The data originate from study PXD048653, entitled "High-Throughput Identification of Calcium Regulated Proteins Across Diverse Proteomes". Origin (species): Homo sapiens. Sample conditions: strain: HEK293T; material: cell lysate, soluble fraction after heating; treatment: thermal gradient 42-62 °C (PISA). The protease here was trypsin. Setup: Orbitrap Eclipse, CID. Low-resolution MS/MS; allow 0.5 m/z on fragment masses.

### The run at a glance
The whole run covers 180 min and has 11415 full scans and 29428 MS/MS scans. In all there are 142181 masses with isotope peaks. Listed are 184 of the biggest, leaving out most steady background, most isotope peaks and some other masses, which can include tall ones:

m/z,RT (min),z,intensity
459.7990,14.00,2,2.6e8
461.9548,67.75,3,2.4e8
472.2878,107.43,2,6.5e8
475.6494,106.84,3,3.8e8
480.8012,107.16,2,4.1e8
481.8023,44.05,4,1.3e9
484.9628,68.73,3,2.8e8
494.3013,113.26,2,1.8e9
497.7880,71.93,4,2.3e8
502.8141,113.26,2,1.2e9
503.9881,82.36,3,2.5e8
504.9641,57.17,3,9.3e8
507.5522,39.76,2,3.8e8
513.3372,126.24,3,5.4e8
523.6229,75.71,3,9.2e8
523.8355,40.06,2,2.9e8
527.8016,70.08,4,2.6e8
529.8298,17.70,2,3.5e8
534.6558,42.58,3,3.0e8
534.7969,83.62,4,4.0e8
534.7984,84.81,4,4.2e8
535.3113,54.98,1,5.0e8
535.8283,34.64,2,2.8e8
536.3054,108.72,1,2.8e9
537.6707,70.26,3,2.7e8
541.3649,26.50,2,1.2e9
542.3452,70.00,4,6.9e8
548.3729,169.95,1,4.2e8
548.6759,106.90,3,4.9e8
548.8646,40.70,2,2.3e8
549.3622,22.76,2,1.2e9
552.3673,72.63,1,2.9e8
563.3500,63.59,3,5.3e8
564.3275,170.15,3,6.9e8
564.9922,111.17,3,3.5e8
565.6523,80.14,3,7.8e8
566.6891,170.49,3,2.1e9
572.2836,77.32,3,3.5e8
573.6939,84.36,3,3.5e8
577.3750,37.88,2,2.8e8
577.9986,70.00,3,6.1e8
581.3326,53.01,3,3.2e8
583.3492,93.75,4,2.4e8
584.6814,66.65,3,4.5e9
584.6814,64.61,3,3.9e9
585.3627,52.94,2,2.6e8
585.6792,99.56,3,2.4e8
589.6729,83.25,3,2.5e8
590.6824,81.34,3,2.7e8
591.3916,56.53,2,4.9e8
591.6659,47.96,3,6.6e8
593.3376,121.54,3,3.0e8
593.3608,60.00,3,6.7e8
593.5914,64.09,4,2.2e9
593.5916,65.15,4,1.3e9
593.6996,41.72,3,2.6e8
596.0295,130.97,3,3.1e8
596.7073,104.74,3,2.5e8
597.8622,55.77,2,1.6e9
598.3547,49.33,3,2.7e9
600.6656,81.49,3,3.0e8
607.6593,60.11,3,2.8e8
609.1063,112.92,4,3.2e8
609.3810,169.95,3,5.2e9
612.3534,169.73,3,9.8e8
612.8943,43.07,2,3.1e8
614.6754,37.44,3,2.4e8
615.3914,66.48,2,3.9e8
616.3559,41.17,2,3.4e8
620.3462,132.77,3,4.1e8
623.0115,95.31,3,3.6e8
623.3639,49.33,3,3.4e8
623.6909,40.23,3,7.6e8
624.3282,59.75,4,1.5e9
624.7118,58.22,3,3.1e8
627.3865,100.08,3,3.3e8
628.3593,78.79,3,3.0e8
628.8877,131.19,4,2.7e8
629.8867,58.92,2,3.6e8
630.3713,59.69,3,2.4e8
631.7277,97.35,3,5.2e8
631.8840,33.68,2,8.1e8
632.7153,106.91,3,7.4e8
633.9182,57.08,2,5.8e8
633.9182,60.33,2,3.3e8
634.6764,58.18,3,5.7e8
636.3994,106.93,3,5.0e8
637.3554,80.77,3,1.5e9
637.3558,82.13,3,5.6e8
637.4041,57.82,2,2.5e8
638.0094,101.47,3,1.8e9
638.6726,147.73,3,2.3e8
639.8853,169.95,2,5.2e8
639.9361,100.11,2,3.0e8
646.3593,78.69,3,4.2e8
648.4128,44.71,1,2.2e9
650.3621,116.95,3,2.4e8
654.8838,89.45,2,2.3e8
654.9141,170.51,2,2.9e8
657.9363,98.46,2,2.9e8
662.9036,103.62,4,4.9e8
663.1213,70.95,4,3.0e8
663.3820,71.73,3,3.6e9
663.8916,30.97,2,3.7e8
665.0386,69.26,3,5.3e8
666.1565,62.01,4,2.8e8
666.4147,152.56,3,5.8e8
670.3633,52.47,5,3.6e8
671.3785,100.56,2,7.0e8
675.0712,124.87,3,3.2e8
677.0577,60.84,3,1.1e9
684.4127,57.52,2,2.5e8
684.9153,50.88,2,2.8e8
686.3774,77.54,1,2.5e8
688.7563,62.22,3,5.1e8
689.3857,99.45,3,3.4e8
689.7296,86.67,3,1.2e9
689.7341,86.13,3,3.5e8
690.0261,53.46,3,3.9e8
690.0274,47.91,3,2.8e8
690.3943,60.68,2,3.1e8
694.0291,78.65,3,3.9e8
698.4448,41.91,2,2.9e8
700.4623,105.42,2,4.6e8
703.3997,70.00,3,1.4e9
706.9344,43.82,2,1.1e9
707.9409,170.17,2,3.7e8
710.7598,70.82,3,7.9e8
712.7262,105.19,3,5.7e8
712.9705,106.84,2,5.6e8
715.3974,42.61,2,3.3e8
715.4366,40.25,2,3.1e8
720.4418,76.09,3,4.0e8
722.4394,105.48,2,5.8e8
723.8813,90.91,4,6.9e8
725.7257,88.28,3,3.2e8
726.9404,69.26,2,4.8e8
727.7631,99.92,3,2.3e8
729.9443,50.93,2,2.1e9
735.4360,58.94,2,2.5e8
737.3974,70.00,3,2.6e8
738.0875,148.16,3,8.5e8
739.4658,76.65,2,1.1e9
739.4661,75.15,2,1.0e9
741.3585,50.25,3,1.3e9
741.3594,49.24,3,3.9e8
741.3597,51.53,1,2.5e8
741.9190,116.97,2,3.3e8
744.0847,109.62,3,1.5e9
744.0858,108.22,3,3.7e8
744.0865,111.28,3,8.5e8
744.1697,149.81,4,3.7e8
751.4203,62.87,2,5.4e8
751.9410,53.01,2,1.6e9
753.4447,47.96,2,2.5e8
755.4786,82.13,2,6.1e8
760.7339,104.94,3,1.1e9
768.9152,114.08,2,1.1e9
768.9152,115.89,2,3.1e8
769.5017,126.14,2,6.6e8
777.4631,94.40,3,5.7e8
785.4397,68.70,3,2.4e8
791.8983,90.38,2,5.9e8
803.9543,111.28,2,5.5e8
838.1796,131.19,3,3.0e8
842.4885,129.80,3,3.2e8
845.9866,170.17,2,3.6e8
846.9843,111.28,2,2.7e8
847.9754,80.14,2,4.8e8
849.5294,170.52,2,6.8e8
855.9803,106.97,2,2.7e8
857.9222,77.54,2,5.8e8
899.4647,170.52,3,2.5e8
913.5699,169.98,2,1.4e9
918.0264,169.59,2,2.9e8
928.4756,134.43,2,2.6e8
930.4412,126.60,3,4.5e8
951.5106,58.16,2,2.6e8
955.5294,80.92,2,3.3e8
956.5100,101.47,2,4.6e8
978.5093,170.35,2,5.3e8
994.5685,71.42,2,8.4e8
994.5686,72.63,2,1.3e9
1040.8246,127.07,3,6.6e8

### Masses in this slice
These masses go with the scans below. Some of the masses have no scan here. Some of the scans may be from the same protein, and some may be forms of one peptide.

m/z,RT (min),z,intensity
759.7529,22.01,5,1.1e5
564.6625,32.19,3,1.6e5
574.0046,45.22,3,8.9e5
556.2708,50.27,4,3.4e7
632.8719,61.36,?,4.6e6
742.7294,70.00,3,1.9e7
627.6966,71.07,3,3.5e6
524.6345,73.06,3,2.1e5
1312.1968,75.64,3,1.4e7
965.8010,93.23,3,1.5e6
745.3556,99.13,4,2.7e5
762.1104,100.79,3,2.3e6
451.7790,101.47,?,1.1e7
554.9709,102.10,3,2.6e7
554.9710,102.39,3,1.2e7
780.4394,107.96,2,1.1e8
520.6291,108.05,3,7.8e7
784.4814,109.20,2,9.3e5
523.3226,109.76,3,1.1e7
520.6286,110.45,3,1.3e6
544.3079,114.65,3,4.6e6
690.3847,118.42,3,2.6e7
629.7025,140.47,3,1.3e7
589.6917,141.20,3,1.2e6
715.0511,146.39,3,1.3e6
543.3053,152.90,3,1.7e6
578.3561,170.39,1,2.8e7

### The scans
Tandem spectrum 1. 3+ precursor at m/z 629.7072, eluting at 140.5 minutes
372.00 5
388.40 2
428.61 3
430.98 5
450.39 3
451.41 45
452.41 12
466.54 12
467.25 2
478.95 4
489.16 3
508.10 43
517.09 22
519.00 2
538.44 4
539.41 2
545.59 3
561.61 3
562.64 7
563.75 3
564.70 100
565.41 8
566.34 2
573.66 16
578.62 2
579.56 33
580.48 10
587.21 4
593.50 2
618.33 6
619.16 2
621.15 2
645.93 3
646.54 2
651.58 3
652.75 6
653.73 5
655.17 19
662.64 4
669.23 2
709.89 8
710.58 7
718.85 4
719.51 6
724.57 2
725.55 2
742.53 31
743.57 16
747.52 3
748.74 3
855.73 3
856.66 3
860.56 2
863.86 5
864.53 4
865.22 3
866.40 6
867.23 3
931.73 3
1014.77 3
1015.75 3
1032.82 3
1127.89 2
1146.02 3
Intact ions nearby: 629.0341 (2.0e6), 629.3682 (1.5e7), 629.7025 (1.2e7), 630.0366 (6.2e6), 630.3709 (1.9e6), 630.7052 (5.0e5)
Peak identities: {"y1": 451.41, "y1 M+1": 452.41, "b6^2": 466.54, "y5^2": 478.95, "b7-H2O^2": 508.10, "b7^2": 517.09, "b8-H2O^2": 564.70, "b8^2": 573.66, "y2": 579.56, "y2 M+1": 580.48, "b9^2": 655.17, "y3": 742.53, "y3 M+1": 743.57, "b4": 747.52, "y4": 855.73, "b5": 860.56, "b6": 931.73, "b7": 1032.82}
Peptide: (tmtpro)-ELEALATLYQK(tmtpro) (0.99)
Source protein: Nephrocystin-3 (NPHP3, Q7Z494)

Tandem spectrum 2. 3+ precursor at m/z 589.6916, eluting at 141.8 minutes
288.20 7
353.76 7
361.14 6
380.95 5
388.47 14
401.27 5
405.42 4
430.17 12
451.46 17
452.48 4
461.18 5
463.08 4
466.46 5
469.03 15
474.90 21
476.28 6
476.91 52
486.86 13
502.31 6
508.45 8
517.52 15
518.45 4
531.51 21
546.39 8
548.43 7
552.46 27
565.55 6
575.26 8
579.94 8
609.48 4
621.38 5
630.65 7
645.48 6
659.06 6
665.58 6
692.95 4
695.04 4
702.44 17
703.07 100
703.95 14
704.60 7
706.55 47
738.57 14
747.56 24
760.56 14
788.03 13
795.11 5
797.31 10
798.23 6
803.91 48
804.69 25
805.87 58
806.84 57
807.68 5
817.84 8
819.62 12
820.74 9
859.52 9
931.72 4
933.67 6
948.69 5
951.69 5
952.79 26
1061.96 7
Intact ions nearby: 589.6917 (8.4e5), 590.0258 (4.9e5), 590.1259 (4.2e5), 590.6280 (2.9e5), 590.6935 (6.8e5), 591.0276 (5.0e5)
Peak identities: {"y6^2": 353.76, "y3": 361.14, "b1": 461.18, "b5^2": 474.90, "y4": 508.45, "b6^2": 531.51, "b7^2": 579.94, "y5": 609.48, "y6": 706.55, "b10-H2O^2": 738.57, "b10^2": 747.56, "b11-H2O^2": 788.03, "b11^2": 797.31, "y7": 819.62, "y8": 933.67, "b5": 948.69}
Peptide: (tmtpro)-RFILNLPTFSVR (0.99)
Source protein: Proteasome subunit beta type-2 (PSMB2, P49721)

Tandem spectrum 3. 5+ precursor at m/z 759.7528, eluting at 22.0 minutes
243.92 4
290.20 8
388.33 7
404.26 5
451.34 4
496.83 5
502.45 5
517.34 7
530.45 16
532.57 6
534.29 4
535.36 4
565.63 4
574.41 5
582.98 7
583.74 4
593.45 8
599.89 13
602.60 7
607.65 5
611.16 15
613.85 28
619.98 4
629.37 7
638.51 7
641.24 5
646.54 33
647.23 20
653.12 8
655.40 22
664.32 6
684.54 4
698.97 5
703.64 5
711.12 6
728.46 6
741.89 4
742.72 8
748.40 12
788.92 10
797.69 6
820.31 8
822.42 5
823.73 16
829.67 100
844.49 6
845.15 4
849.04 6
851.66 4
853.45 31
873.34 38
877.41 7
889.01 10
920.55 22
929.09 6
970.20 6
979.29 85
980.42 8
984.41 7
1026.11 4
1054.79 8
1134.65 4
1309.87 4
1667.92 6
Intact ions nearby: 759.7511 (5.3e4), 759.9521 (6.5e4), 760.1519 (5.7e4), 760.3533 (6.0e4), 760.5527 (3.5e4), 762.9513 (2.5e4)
Peak identities: {"y2": 290.20, "b3": 404.26, "b7^2": 619.98, "b5-NH3": 629.37, "b5 or b8-H2O^2": 646.54, "y21-H2O^3": 647.23, "b8^2": 655.40, "y23-H2O^3": 823.73, "y23^3": 829.67, "y8": 853.45, "y19^2": 873.34, "y21^2": 979.29, "y9": 984.41, "b12^2": 1026.11, "b13^2": 1054.79}
Peptide: NEC(cam)NQC(cam)K(tmtpro)APK(tmtpro)PDGPGGGPGGSHMGGNYGDDR (0.90)
Source protein: RNA-binding protein FUS (FUS, P35637)

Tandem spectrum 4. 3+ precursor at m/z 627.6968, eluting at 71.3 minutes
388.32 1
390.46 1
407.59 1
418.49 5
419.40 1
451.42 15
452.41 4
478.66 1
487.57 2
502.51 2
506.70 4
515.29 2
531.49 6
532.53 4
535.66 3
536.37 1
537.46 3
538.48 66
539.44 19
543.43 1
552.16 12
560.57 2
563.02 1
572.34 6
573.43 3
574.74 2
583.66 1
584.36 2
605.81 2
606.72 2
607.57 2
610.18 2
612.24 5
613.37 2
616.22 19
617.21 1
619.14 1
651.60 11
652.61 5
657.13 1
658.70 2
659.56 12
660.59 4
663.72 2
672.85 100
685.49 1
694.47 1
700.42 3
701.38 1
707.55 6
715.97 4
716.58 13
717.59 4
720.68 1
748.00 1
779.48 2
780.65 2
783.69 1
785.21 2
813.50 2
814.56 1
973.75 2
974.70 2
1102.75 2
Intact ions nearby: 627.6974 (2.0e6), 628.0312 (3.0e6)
Peak identities: {"b1": 418.49, "b1 M+1": 419.40, "y1": 451.42, "y1 M+1": 452.41, "b6^2": 487.57, "b2": 531.49, "y2": 538.48, "y2 M+1": 539.44, "b7^2": 552.16, "b8^2": 616.22, "y3": 651.60, "y3 M+1": 652.61, "b3": 659.56, "b3 M+1": 660.59, "b9^2": 672.85, "b10^2": 715.97, "b4": 716.58, "b4 M+1": 717.59, "y4": 779.48, "b5": 813.50, "b5 M+1": 814.56, "b6": 973.75}
Peptide: (tmtpro)-ILQGPC(cam)EQISK(tmtpro) (0.99)
Source protein: Ras association domain-containing protein 2 (RASSF2, P50749)

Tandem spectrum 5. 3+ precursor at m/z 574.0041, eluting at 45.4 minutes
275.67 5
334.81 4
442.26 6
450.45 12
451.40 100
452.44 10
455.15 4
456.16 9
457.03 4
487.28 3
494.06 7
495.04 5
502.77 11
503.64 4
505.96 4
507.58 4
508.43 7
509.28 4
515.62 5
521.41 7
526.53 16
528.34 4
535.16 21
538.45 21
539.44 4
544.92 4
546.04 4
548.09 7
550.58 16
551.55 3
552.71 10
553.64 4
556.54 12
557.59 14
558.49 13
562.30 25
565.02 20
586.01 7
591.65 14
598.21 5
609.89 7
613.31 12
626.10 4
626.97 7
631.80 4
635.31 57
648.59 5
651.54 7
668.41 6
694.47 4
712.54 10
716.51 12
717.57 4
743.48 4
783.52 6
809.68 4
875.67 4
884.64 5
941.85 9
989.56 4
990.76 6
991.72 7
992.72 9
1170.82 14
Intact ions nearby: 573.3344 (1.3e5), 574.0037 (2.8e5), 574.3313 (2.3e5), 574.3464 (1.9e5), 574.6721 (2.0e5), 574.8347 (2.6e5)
Peak identities: none made
Peptide: unknown

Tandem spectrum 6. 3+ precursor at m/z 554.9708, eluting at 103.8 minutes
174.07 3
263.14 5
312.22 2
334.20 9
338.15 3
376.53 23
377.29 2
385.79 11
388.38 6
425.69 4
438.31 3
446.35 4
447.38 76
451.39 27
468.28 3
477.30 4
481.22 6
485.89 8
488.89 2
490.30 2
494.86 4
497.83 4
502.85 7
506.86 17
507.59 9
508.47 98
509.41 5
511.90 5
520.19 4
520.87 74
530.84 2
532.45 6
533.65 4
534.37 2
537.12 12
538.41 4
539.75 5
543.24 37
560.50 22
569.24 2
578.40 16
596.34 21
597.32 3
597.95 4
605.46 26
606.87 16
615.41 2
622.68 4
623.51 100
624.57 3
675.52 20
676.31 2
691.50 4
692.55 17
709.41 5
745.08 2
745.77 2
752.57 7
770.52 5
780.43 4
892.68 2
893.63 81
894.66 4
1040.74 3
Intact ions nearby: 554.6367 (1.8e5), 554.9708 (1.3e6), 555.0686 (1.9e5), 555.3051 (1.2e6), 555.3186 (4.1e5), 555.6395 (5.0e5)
Peak identities: {"y4^2": 385.79, "b5-H2O^2": 438.31, "b2 or b5^2": 447.38, "y1": 451.39, "y5-H2O^2": 485.89, "y5^2": 494.86, "y2": 508.47, "y2 M+1": 509.41, "b6-H2O^2": 511.90, "b6^2": 520.87, "a3": 532.45, "b3": 560.50, "b7^2": 578.40, "b8-H2O^2": 597.95, "y3-H2O": 605.46, "b8^2": 606.87, "y3": 623.51, "y3 M+1": 624.57, "b4": 675.52, "y4-H2O": 752.57, "y4": 770.52, "b5": 893.63, "b5 M+1": 894.66, "b6": 1040.74}
Peptide: (tmtpro)-AAIDW(diox)FDGK(tmtpro) (0.90)
Source protein: RNA-binding protein FUS (FUS, P35637) (or a close relative)

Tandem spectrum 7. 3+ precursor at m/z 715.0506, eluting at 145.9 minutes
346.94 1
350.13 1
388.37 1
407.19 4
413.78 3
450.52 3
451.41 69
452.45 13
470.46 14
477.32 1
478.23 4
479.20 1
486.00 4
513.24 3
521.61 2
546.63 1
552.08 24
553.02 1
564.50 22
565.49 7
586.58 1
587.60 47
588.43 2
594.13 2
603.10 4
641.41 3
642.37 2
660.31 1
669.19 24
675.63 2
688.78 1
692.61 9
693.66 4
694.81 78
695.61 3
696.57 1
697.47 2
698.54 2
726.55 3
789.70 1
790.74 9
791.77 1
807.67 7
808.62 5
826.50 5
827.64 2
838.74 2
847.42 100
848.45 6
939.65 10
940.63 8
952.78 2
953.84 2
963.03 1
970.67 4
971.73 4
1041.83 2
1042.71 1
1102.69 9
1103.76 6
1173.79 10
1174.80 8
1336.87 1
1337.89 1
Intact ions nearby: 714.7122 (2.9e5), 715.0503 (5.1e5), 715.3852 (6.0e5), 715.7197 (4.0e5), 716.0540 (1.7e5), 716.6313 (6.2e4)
Peak identities: {"y1": 451.41, "y1 M+1": 452.45, "b5^2": 470.46, "y5^2": 486.00, "y6^2": 521.61, "b6^2": 552.08, "y2": 564.50, "y2 M+1": 565.49, "b7^2": 587.60, "y7^2": 603.10, "b8^2": 669.19, "y3-NH3": 675.63, "y3": 692.61, "y3 M+1": 693.66, "b9^2": 726.55, "b10^2": 790.74, "y4": 807.67, "b4": 826.50, "b4 M+1": 827.64, "b5": 939.65, "b5 M+1": 940.63, "y5": 970.67, "b6": 1102.69, "b6 M+1": 1103.76, "b7": 1173.79, "b7 M+1": 1174.80}
Peptide: (tmtpro)-DFQMLYAYDQLK(tmtpro) (0.99)
Source protein: Type II inositol 1,4,5-trisphosphate 5-phosphatase (INPP5B, P32019)

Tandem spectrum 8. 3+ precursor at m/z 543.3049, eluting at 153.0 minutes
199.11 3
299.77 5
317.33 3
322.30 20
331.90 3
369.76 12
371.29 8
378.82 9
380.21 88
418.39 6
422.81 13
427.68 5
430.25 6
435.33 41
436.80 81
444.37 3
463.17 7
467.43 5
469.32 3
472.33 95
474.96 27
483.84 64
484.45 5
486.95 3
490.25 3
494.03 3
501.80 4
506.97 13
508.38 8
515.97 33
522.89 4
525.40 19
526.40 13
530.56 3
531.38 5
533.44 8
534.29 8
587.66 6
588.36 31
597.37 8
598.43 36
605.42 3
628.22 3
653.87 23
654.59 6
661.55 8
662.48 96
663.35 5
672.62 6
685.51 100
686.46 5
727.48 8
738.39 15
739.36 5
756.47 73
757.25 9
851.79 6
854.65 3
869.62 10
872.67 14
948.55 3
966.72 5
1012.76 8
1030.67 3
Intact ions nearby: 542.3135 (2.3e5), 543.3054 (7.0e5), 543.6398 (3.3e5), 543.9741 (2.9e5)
Peak identities: {"y4^2": 299.77, "y2": 322.30, "y6-H2O^2": 369.76, "y6^2": 378.82, "y3": 435.33, "b5^2": 436.80, "b6^2": 472.33, "y8-H2O^2": 474.96, "y8^2": 483.84, "b7-H2O^2": 506.97, "b7^2": 515.97, "b2": 533.44, "b8-H2O^2": 588.36, "y4": 598.43, "b9^2": 653.87, "b3": 662.48, "b3 M+1": 663.35, "y5": 685.51, "y5 M+1": 686.46, "b10^2": 727.48, "y6": 756.47, "y7": 869.62, "b5": 872.67, "y8": 966.72, "b7": 1030.67}
Peptide: (tmtpro)-LDEPLASYIFR (0.99)
Source protein: PAS domain-containing serine/threonine-protein kinase (PASK, Q96RG2)

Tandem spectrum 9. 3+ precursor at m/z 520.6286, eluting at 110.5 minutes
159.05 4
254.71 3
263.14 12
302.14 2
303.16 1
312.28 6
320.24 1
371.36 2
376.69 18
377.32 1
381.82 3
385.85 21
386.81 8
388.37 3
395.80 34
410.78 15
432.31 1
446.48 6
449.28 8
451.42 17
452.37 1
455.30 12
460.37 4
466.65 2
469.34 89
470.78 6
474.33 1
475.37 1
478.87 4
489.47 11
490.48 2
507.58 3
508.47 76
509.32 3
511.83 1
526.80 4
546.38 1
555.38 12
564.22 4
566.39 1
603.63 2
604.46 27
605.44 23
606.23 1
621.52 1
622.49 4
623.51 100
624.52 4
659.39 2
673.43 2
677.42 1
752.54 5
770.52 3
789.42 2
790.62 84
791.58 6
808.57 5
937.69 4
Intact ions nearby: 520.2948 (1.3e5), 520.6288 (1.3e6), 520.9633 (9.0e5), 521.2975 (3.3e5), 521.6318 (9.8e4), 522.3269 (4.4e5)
Against scan 6, the neutral mass is about 103.03 Da lighter. The peaks in common include scan 6's y1, y2, y3, y4 and y4^2. Shifted by that mass, divided by the ion's charge: that scan's b5 to 790.62 (b4 here), b6 to 937.69 (b5 here), b6^2 to 469.34 (b5^2 here), b7^2 to 526.80 (b6^2 here), b8^2 to 555.38 (b7^2 here).
Peak identities: {"y3^2": 312.28, "y4^2": 385.85, "b4^2": 395.80, "y1": 451.42, "y1 M+1": 452.37, "b5-H2O^2": 460.37, "b5^2": 469.34, "y5^2": 478.87, "b2": 489.47, "y2": 508.47, "y2 M+1": 509.32, "b6^2": 526.80, "b7^2": 555.38, "b3": 604.46, "y3": 623.51, "y3 M+1": 624.52, "y4-H2O": 752.54, "y4": 770.52, "b4": 790.62, "b4 M+1": 791.58, "b5": 937.69}
Peptide: (tmtpro)-AIDWFDGK(tmtpro) (0.99)
Source protein: RNA-binding protein FUS (FUS, P35637) (or a close relative)

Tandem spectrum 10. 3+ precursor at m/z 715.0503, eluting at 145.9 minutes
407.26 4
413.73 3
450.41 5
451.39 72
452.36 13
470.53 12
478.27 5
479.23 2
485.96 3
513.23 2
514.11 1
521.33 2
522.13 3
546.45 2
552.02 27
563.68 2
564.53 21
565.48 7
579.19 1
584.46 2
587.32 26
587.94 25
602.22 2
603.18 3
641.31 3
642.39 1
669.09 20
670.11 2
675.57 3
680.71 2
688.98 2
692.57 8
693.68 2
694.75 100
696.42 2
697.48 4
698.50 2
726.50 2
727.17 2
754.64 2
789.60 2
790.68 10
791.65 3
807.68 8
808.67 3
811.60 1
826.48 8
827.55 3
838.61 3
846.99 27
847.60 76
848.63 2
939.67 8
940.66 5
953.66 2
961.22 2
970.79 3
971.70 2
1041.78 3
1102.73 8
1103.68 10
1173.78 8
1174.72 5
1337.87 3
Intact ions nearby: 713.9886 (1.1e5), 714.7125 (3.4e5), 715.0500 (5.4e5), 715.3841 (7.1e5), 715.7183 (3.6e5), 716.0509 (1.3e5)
The same precursor as scan 7 and at about the same time. The peaks in common include scan 7's b10^2, y1, y2, y3, y4, y5, y5^2 and y7^2.
Peak identities: {"y1": 451.39, "y1 M+1": 452.36, "b5^2": 470.53, "y5^2": 485.96, "b6^2": 552.02, "y2": 564.53, "y2 M+1": 565.48, "b7^2": 587.32, "y7^2": 603.18, "b8^2": 669.09, "y3-NH3": 675.57, "y3": 692.57, "y3 M+1": 693.68, "b10^2": 790.68, "y4": 807.68, "y4 M+1": 808.67, "b4": 826.48, "b4 M+1": 827.55, "b11^2": 846.99, "b5": 939.67, "b5 M+1": 940.66, "y5": 970.79, "y5 M+1": 971.70, "y6": 1041.78, "b6": 1102.73, "b7": 1173.78, "b7 M+1": 1174.72}
Peptide: (tmtpro)-DFQMLYAYDQLK(tmtpro) (0.99)
Source protein: Type II inositol 1,4,5-trisphosphate 5-phosphatase (INPP5B, P32019)

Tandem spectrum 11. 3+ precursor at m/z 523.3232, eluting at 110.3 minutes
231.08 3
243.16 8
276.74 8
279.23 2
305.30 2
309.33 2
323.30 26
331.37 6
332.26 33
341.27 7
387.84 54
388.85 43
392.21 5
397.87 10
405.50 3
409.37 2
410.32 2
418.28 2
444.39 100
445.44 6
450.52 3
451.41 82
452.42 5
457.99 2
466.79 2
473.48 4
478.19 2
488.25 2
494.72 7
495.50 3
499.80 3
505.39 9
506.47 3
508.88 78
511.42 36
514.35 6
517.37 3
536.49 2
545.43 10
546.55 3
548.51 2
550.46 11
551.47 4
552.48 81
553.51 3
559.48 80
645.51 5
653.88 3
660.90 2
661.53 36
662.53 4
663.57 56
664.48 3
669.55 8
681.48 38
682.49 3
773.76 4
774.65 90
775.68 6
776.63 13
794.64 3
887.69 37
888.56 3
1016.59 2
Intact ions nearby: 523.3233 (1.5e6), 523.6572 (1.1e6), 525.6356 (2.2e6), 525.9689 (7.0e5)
Peak identities: {"b4^2": 387.84, "y4^2": 397.87, "b5^2": 444.39, "y1": 451.41, "y1 M+1": 452.42, "b6^2": 508.88, "b7-H2O^2": 550.46, "y2": 552.48, "y2 M+1": 553.51, "b7^2": 559.48, "b3": 661.53, "b3 M+1": 662.53, "y3": 681.48, "y3 M+1": 682.49, "b4": 774.65, "b4 M+1": 775.68, "y4-H2O": 776.63, "y4": 794.64, "b5": 887.69, "b5 M+1": 888.56}
Peptide: (tmtpro)-LQDLLETK(tmtpro) (0.99)
Source protein: Protein CIP2A (CIP2A, Q8TCG1)

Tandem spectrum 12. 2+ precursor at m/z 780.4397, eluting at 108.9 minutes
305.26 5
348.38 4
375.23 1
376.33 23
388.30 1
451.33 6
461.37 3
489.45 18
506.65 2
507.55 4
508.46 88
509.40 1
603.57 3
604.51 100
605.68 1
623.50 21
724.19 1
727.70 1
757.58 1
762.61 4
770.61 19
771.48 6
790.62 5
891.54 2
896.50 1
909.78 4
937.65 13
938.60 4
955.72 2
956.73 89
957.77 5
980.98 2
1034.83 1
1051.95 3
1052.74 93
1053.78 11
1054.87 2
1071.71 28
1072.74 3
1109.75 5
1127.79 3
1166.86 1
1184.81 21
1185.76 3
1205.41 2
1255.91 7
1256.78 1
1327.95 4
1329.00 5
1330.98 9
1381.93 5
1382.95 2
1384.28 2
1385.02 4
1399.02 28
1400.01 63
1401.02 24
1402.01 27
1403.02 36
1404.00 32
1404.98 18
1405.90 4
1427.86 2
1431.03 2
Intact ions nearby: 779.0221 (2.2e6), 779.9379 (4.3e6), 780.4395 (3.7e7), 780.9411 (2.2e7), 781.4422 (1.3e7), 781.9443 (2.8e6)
The same neutral mass as scan 9, in a different charge state, but 2 min earlier. The peaks in common include that scan's b2, b3, b4, b5, y1, y2, y3 and y4.
Peak identities: {"a1": 348.38, "b1": 376.33, "y1": 451.33, "a2": 461.37, "b2": 489.45, "y2": 508.46, "y2 M+1": 509.40, "b3": 604.51, "b3 M+1": 605.68, "y3": 623.50, "a4": 762.61, "y4": 770.61, "y4 M+1": 771.48, "b4": 790.62, "b5": 937.65, "y5": 956.73, "y5 M+1": 957.77, "b6": 1052.74, "b6 M+1": 1053.78, "y6": 1071.71, "y6 M+1": 1072.74, "b7": 1109.75, "y7": 1184.81, "y7 M+1": 1185.76}
Peptide: (tmtpro)-AIDWFDGK(tmtpro) (0.99)
Source protein: RNA-binding protein FUS (FUS, P35637) (or a close relative)

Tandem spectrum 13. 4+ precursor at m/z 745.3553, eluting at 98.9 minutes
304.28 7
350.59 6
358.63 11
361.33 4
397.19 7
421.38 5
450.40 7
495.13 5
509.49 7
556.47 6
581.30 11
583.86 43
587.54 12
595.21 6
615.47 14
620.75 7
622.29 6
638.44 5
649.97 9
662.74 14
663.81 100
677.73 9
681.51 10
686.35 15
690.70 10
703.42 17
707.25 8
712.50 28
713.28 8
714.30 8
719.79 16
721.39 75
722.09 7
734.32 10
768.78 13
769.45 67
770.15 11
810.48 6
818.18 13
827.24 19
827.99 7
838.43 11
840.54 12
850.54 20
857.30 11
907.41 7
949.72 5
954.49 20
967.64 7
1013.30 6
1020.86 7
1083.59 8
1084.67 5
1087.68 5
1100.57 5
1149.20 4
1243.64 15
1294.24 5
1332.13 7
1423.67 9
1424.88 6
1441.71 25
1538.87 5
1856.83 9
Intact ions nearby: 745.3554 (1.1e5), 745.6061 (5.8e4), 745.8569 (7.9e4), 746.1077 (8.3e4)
Peak identities: {"y2": 361.33, "b5^2": 583.86, "y4": 595.21, "y9^2": 622.29, "b6^2 or y10-H2O^2": 663.81, "b7^2 or y11-H2O^2": 712.50, "y11^2": 721.39, "b4": 734.32, "b8^2 or y12-H2O^2": 769.45, "b9^2 or y13-H2O^2": 818.18, "y13^2": 827.24, "y6": 840.54, "y7": 954.49, "b12^2": 1013.30, "y8": 1083.59, "y8 M+1": 1084.67, "y9": 1243.64, "b7 or y11-H2O": 1423.67, "y11": 1441.71}
Peptide: (tmtpro)-AGDWK(tmtpro)C(cam)PNPTC(cam)ENMNFSWR (0.99)
Source protein: RNA-binding protein FUS (FUS, P35637)

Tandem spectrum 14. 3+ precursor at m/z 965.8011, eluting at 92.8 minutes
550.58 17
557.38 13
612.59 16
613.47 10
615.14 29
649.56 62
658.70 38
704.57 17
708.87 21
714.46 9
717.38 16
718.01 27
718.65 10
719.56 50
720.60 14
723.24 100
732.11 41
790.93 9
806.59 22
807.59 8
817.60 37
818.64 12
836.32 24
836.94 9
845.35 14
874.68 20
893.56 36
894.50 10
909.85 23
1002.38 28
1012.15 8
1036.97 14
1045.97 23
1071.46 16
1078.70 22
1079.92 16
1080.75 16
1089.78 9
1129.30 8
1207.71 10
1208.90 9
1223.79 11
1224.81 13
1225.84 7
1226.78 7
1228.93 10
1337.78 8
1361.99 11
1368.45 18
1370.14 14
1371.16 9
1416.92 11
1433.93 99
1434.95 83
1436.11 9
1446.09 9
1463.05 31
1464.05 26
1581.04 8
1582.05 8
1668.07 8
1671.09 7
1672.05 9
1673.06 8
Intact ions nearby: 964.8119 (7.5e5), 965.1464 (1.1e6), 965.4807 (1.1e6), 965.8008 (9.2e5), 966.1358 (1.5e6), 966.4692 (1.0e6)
Peak identities: {"b7^2": 550.58, "b2": 557.38, "b8^2": 615.14, "b9^2": 658.70, "b3": 704.57, "y13^2": 717.38, "y6": 719.56, "y6 M+1": 720.60, "b10^2": 732.11, "y14^2": 790.93, "y7": 806.59, "y7 M+1": 807.59, "b4": 817.60, "b4 M+1": 818.64, "b12-H2O^2": 836.32, "b12^2": 845.35, "b5": 874.68, "y8": 893.56, "y8 M+1": 894.50, "b13^2": 909.85, "b15^2": 1002.38, "b16^2": 1045.97, "y10": 1078.70, "y11": 1207.71, "y11 M+1": 1208.90, "b8": 1228.93, "y13": 1433.93, "y13 M+1": 1434.95, "b10": 1463.05, "b10 M+1": 1464.05, "y14": 1581.04, "y14 M+1": 1582.05, "y15": 1668.07, "b12-H2O": 1671.09}
Peptide: (tmtpro)-DHFLGPQESFPEENASSPFTQAR (0.99)
Source protein: Protein unc-13 homolog B (UNC13B, O14795)

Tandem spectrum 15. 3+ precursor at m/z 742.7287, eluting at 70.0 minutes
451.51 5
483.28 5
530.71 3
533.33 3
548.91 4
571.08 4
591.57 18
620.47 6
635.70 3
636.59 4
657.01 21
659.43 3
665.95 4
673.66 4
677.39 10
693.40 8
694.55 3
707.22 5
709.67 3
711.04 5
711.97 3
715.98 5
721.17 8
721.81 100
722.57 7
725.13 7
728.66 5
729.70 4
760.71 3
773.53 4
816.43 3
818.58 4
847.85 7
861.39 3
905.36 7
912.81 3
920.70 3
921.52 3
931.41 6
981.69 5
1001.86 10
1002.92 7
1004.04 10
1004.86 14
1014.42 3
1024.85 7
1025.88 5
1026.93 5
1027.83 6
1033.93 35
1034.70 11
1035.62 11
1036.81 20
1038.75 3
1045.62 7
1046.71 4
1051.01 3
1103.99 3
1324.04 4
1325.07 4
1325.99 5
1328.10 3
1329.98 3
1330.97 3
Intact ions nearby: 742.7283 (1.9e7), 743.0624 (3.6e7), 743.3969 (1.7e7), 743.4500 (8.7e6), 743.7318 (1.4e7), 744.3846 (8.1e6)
Peak identities: none made
Peptide: no confident match

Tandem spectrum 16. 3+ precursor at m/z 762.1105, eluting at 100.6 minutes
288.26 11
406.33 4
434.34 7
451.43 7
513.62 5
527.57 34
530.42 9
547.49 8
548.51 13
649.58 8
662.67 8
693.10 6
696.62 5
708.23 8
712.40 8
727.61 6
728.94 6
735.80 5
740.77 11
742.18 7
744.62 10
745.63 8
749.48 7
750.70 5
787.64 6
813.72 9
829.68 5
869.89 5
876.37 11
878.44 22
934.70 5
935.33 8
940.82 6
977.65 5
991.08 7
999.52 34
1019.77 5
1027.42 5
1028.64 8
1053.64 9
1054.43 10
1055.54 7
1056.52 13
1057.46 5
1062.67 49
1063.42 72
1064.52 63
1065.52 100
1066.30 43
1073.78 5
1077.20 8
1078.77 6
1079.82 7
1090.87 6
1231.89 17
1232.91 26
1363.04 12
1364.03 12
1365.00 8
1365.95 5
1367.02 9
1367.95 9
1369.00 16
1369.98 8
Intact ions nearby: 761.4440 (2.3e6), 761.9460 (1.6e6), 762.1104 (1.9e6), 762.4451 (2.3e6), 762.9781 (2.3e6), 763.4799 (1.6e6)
Peak identities: {"y2": 288.26, "b1": 406.33, "b4^2": 527.57, "y4": 530.42, "b6^2": 649.58, "b7^2": 693.10, "b8-H2O^2": 740.77, "b8^2": 749.48, "y6": 787.64, "b9^2": 813.72, "y12^2": 876.37, "b10^2": 878.44, "b11^2": 934.70, "b12^2": 999.52, "b4": 1053.64, "y10": 1231.89}
Peptide: (tmtpro)-TQSK(tmtpro)PFSIQELELR (0.99)
Source protein: Nuclear receptor corepressor 2 (NCOR2, Q9Y618)

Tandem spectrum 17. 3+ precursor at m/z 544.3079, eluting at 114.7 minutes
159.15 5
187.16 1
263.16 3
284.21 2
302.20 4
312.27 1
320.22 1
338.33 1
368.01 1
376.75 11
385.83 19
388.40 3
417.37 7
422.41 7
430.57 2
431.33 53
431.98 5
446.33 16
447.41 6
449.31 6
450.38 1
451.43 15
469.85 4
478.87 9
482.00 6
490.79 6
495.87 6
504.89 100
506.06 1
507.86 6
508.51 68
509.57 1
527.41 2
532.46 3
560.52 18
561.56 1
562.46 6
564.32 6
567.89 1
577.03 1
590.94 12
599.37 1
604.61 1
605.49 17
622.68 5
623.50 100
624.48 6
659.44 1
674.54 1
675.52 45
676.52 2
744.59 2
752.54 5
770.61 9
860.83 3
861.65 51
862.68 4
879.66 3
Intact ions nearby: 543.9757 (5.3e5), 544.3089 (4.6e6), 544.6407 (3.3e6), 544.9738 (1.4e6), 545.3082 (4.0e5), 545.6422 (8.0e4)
Compared with scan 6, this peptide measures about 31.99 Da lighter. Shared peaks include scan 6's b3, b4, y1, y2, y3, y4 and y4^2. Moved by the same mass, divided by the ion's charge: scan 6's b5 to 861.65, b6^2 to 504.89, b7^2 to 562.46, b8^2 to 590.94, y5^2 to 478.87.
Peak identities: {"imm. W": 159.15, "y4-H2O^2": 376.75, "y4^2": 385.83, "b5-H2O^2": 422.41, "b5^2": 431.33, "b2": 447.41, "y1": 451.43, "y5-H2O^2": 469.85, "y5^2": 478.87, "b6-H2O^2": 495.87, "b6^2": 504.89, "y2": 508.51, "y2 M+1": 509.57, "a3": 532.46, "b3": 560.52, "b3 M+1": 561.56, "b7^2": 562.46, "b8^2": 590.94, "y3-H2O": 605.49, "y3": 623.50, "y3 M+1": 624.48, "b4": 675.52, "b4 M+1": 676.52, "y4-H2O": 752.54, "y4": 770.61, "b5": 861.65, "b5 M+1": 862.68}
Peptide: (tmtpro)-AAIDWFDGK(tmtpro) (0.99)
Source protein: RNA-binding protein FUS (FUS, P35637) (or a close relative)

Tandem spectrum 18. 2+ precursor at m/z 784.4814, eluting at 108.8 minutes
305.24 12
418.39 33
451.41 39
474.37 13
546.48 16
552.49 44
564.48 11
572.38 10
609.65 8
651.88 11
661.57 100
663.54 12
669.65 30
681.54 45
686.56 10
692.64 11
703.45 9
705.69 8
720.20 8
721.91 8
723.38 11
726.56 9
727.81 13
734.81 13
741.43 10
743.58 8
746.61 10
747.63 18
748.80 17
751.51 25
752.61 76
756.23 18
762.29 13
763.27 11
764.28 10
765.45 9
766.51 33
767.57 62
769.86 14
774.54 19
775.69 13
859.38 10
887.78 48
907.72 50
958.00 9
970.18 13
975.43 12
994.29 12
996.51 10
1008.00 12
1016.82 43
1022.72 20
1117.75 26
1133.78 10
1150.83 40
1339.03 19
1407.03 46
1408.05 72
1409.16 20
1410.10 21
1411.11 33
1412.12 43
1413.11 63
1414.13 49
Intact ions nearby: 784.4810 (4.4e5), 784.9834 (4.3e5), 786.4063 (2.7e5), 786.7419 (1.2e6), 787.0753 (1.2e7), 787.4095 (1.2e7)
Same neutral mass as scan 11, at another charge, but 2 min earlier. Shared peaks include that scan's b3, b4, b5, y1, y2 and y3.
Peak identities: {"b1": 418.39, "y1": 451.41, "b2": 546.48, "y2": 552.49, "b3": 661.57, "y3-H2O": 663.54, "y3": 681.54, "a4": 746.61, "b4": 774.54, "b5": 887.78, "y5": 907.72, "b6": 1016.82, "y6": 1022.72, "b7": 1117.75, "y7-NH3": 1133.78, "y7": 1150.83}
Peptide: (tmtpro)-LQDLLETK(tmtpro) (0.99)
Source protein: Protein CIP2A (CIP2A, Q8TCG1)

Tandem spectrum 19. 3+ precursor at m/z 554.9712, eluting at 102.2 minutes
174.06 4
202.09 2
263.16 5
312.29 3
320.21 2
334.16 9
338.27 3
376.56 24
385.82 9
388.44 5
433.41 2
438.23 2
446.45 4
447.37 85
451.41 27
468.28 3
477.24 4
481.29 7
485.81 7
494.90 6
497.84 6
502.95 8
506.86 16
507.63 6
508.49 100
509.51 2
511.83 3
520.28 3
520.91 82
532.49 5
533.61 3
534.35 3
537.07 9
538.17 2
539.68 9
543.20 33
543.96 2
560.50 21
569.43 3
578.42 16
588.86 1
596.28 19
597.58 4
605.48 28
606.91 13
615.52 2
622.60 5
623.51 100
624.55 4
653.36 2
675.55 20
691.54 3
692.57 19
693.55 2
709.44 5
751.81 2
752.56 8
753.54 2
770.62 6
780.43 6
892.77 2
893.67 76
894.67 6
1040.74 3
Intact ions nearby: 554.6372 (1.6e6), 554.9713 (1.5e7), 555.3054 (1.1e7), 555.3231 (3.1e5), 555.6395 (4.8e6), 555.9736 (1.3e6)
Same precursor as scan 6, but 2 min earlier. Recurring here: that scan's b7^2, b8^2, y1, y2, y3, y4, y4^2 and y5^2.
Peak identities: {"y3^2": 312.29, "b4^2": 338.27, "y4^2": 385.82, "y1-H2O": 433.41, "b2 or b5^2": 447.37, "y1": 451.41, "y5^2": 494.90, "y2": 508.49, "y2 M+1": 509.51, "b6^2": 520.91, "a3": 532.49, "b3": 560.50, "b7-H2O^2": 569.43, "b7^2": 578.42, "y3-H2O": 605.48, "b8^2": 606.91, "y3": 623.51, "y3 M+1": 624.55, "b4": 675.55, "y4-H2O": 752.56, "y4-H2O M+1": 753.54, "y4": 770.62, "b5": 893.67, "b5 M+1": 894.67, "b6": 1040.74}
Peptide: (tmtpro)-AAIDW(diox)FDGK(tmtpro) (0.90)
Source protein: RNA-binding protein FUS (FUS, P35637) (or a close relative)

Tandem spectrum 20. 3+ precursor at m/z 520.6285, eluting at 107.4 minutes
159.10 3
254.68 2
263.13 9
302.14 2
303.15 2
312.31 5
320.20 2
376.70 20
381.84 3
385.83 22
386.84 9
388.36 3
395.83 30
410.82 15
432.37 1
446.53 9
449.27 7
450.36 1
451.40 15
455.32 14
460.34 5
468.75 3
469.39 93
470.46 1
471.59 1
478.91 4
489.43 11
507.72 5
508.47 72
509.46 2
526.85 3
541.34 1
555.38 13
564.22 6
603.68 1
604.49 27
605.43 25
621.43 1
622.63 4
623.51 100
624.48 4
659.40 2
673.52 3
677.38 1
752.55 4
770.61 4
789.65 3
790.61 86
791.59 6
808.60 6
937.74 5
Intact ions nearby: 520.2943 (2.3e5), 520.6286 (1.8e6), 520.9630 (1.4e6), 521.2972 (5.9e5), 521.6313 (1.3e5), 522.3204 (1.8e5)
The same precursor as scan 9, but 3 min earlier. Shared peaks include scan 9's b7^2, y1, y2, y3, y3^2, y4, y4^2 and y5^2.
Peak identities: {"imm. W": 159.10, "y3^2": 312.31, "y4^2": 385.83, "b4^2": 395.83, "y1": 451.40, "b5-H2O^2": 460.34, "b5^2": 469.39, "y5^2": 478.91, "b2": 489.43, "y2": 508.47, "y2 M+1": 509.46, "b6^2": 526.85, "b7^2": 555.38, "b3": 604.49, "y3": 623.51, "y3 M+1": 624.48, "y4-H2O": 752.55, "y4": 770.61, "b4": 790.61, "b4 M+1": 791.59, "b5": 937.74}
Peptide: (tmtpro)-AIDWFDGK(tmtpro) (0.99)
Source protein: RNA-binding protein FUS (FUS, P35637) (or a close relative)

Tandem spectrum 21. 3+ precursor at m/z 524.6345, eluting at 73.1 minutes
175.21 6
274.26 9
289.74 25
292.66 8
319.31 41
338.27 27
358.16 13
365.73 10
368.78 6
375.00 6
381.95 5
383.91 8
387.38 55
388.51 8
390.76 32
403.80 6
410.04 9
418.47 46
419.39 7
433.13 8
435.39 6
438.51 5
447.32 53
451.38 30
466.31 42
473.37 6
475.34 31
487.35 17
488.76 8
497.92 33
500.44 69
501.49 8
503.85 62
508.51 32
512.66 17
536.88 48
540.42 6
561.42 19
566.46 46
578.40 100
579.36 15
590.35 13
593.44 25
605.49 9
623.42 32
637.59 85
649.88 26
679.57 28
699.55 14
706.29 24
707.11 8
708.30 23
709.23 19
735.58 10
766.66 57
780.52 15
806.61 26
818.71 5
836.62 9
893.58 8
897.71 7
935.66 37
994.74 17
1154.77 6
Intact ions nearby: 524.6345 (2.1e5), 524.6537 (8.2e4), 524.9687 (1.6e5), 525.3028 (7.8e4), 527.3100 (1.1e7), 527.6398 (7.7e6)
Peak identities: none made
Peptide: unassigned

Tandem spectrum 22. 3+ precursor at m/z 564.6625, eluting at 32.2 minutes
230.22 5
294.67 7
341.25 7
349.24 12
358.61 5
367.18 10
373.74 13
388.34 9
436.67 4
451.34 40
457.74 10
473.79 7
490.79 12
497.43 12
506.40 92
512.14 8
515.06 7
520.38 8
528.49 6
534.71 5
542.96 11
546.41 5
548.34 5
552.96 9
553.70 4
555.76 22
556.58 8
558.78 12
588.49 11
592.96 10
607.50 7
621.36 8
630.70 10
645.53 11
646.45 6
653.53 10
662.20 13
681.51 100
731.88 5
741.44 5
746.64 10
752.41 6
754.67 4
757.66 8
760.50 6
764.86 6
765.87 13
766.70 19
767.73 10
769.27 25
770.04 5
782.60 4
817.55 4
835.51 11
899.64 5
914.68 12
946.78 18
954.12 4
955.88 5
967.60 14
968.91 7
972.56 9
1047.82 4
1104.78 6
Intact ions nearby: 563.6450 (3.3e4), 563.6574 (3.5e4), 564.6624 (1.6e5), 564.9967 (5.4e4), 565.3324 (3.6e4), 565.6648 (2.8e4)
Peak identities: {"y4^2": 373.74, "y1": 451.34, "y6^2": 457.74, "b6^2": 473.79, "y7-H2O^2": 497.43, "y7^2": 506.40, "b8^2": 552.96, "parent-H2O^3": 558.78, "y2": 588.49, "b9^2": 621.36, "y3": 645.53, "y3 M+1": 646.45, "a3": 653.53, "b3": 681.51, "y4": 746.64, "b4-H2O": 760.50, "y5": 817.55, "y6": 914.68, "b6": 946.78, "b7": 1047.82, "b8": 1104.78}
Peptide: (tmtpro)-TFQPPATGHK(tmtpro) (0.99)
Source protein: Gasdermin-D (GSDMD, P57764)

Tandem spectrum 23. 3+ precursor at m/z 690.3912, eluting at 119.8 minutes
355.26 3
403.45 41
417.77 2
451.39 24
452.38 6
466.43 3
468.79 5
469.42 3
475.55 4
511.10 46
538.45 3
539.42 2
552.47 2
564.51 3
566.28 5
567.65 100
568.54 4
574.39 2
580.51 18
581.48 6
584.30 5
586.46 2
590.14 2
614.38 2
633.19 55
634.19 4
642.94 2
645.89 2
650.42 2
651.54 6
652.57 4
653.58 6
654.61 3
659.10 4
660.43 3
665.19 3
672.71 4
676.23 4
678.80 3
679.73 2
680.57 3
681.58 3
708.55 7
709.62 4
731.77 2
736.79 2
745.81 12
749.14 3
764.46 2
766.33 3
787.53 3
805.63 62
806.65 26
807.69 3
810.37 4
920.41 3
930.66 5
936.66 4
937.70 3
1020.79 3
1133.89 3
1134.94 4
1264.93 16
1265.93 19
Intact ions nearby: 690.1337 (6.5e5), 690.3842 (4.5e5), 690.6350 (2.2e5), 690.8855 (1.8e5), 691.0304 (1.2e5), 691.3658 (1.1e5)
Peak identities: {"y5^2": 403.45, "y1": 451.39, "y1 M+1": 452.38, "b7^2": 511.10, "b8^2": 567.65, "y2": 580.51, "y2 M+1": 581.48, "b9^2": 633.19, "y3": 651.54, "b3": 680.57, "y4": 708.55, "y4 M+1": 709.62, "b12^2": 745.81, "y5": 805.63, "y5 M+1": 806.65, "y6": 936.66, "y6 M+1": 937.70, "b7": 1020.79, "b8": 1133.89, "b9": 1264.93}
Peptide: (tmtpro)-EVFPTAALMPGAEK(tmtpro) (0.99)
Source protein: Pseudouridine-5'-phosphatase (PUDP, Q08623)

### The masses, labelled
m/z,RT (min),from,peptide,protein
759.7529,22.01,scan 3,NEC(cam)NQC(cam)K(tmtpro)APK(tmtpro)PDGPGGGPGGSHMGGNYGDDR,FUS
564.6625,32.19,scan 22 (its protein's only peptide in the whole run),(tmtpro)-TFQPPATGHK(tmtpro),GSDMD (rests on one peptide)
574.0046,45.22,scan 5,unknown,-
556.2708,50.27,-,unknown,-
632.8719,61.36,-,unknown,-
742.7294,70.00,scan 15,unknown,-
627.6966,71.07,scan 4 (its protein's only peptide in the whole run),(tmtpro)-ILQGPC(cam)EQISK(tmtpro),RASSF2 (rests on one peptide)
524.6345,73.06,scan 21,unknown,-
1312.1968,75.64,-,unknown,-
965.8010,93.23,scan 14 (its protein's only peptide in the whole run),(tmtpro)-DHFLGPQESFPEENASSPFTQAR,UNC13B (rests on one peptide)
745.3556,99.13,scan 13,(tmtpro)-AGDWK(tmtpro)C(cam)PNPTC(cam)ENMNFSWR,FUS
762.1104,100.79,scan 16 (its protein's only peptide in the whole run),(tmtpro)-TQSK(tmtpro)PFSIQELELR,NCOR2 (rests on one peptide)
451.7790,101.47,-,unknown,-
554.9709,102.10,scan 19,(tmtpro)-AAIDW(diox)FDGK(tmtpro),FUS (or a close relative)
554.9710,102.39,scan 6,(tmtpro)-AAIDW(diox)FDGK(tmtpro),FUS (or a close relative)
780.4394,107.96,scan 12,(tmtpro)-AIDWFDGK(tmtpro),FUS (or a close relative)
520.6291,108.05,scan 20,(tmtpro)-AIDWFDGK(tmtpro),FUS (or a close relative)
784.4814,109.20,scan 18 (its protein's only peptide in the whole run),(tmtpro)-LQDLLETK(tmtpro),CIP2A (rests on one peptide)
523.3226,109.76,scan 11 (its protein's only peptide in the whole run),(tmtpro)-LQDLLETK(tmtpro),CIP2A (rests on one peptide)
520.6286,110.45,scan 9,(tmtpro)-AIDWFDGK(tmtpro),FUS (or a close relative)
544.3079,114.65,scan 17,(tmtpro)-AAIDWFDGK(tmtpro),FUS (or a close relative)
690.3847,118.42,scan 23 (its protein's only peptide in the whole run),(tmtpro)-EVFPTAALMPGAEK(tmtpro),PUDP (rests on one peptide)
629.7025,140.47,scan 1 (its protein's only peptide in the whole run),(tmtpro)-ELEALATLYQK(tmtpro),NPHP3 (rests on one peptide)
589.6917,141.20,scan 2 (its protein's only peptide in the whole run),(tmtpro)-RFILNLPTFSVR,PSMB2 (rests on one peptide)
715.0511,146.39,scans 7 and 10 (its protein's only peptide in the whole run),(tmtpro)-DFQMLYAYDQLK(tmtpro),INPP5B (rests on one peptide)
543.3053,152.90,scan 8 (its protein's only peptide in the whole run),(tmtpro)-LDEPLASYIFR,PASK (rests on one peptide)
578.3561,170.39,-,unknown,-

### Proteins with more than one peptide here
- Scans 3, 6, 9, 12, 13, 17, 19 and 20: 4 peptides of RNA-binding protein FUS (FUS, P35637). These scans cover residues 349-357 and 423-472 of its 526 residues. 2 of the peptides could also come from a close relative.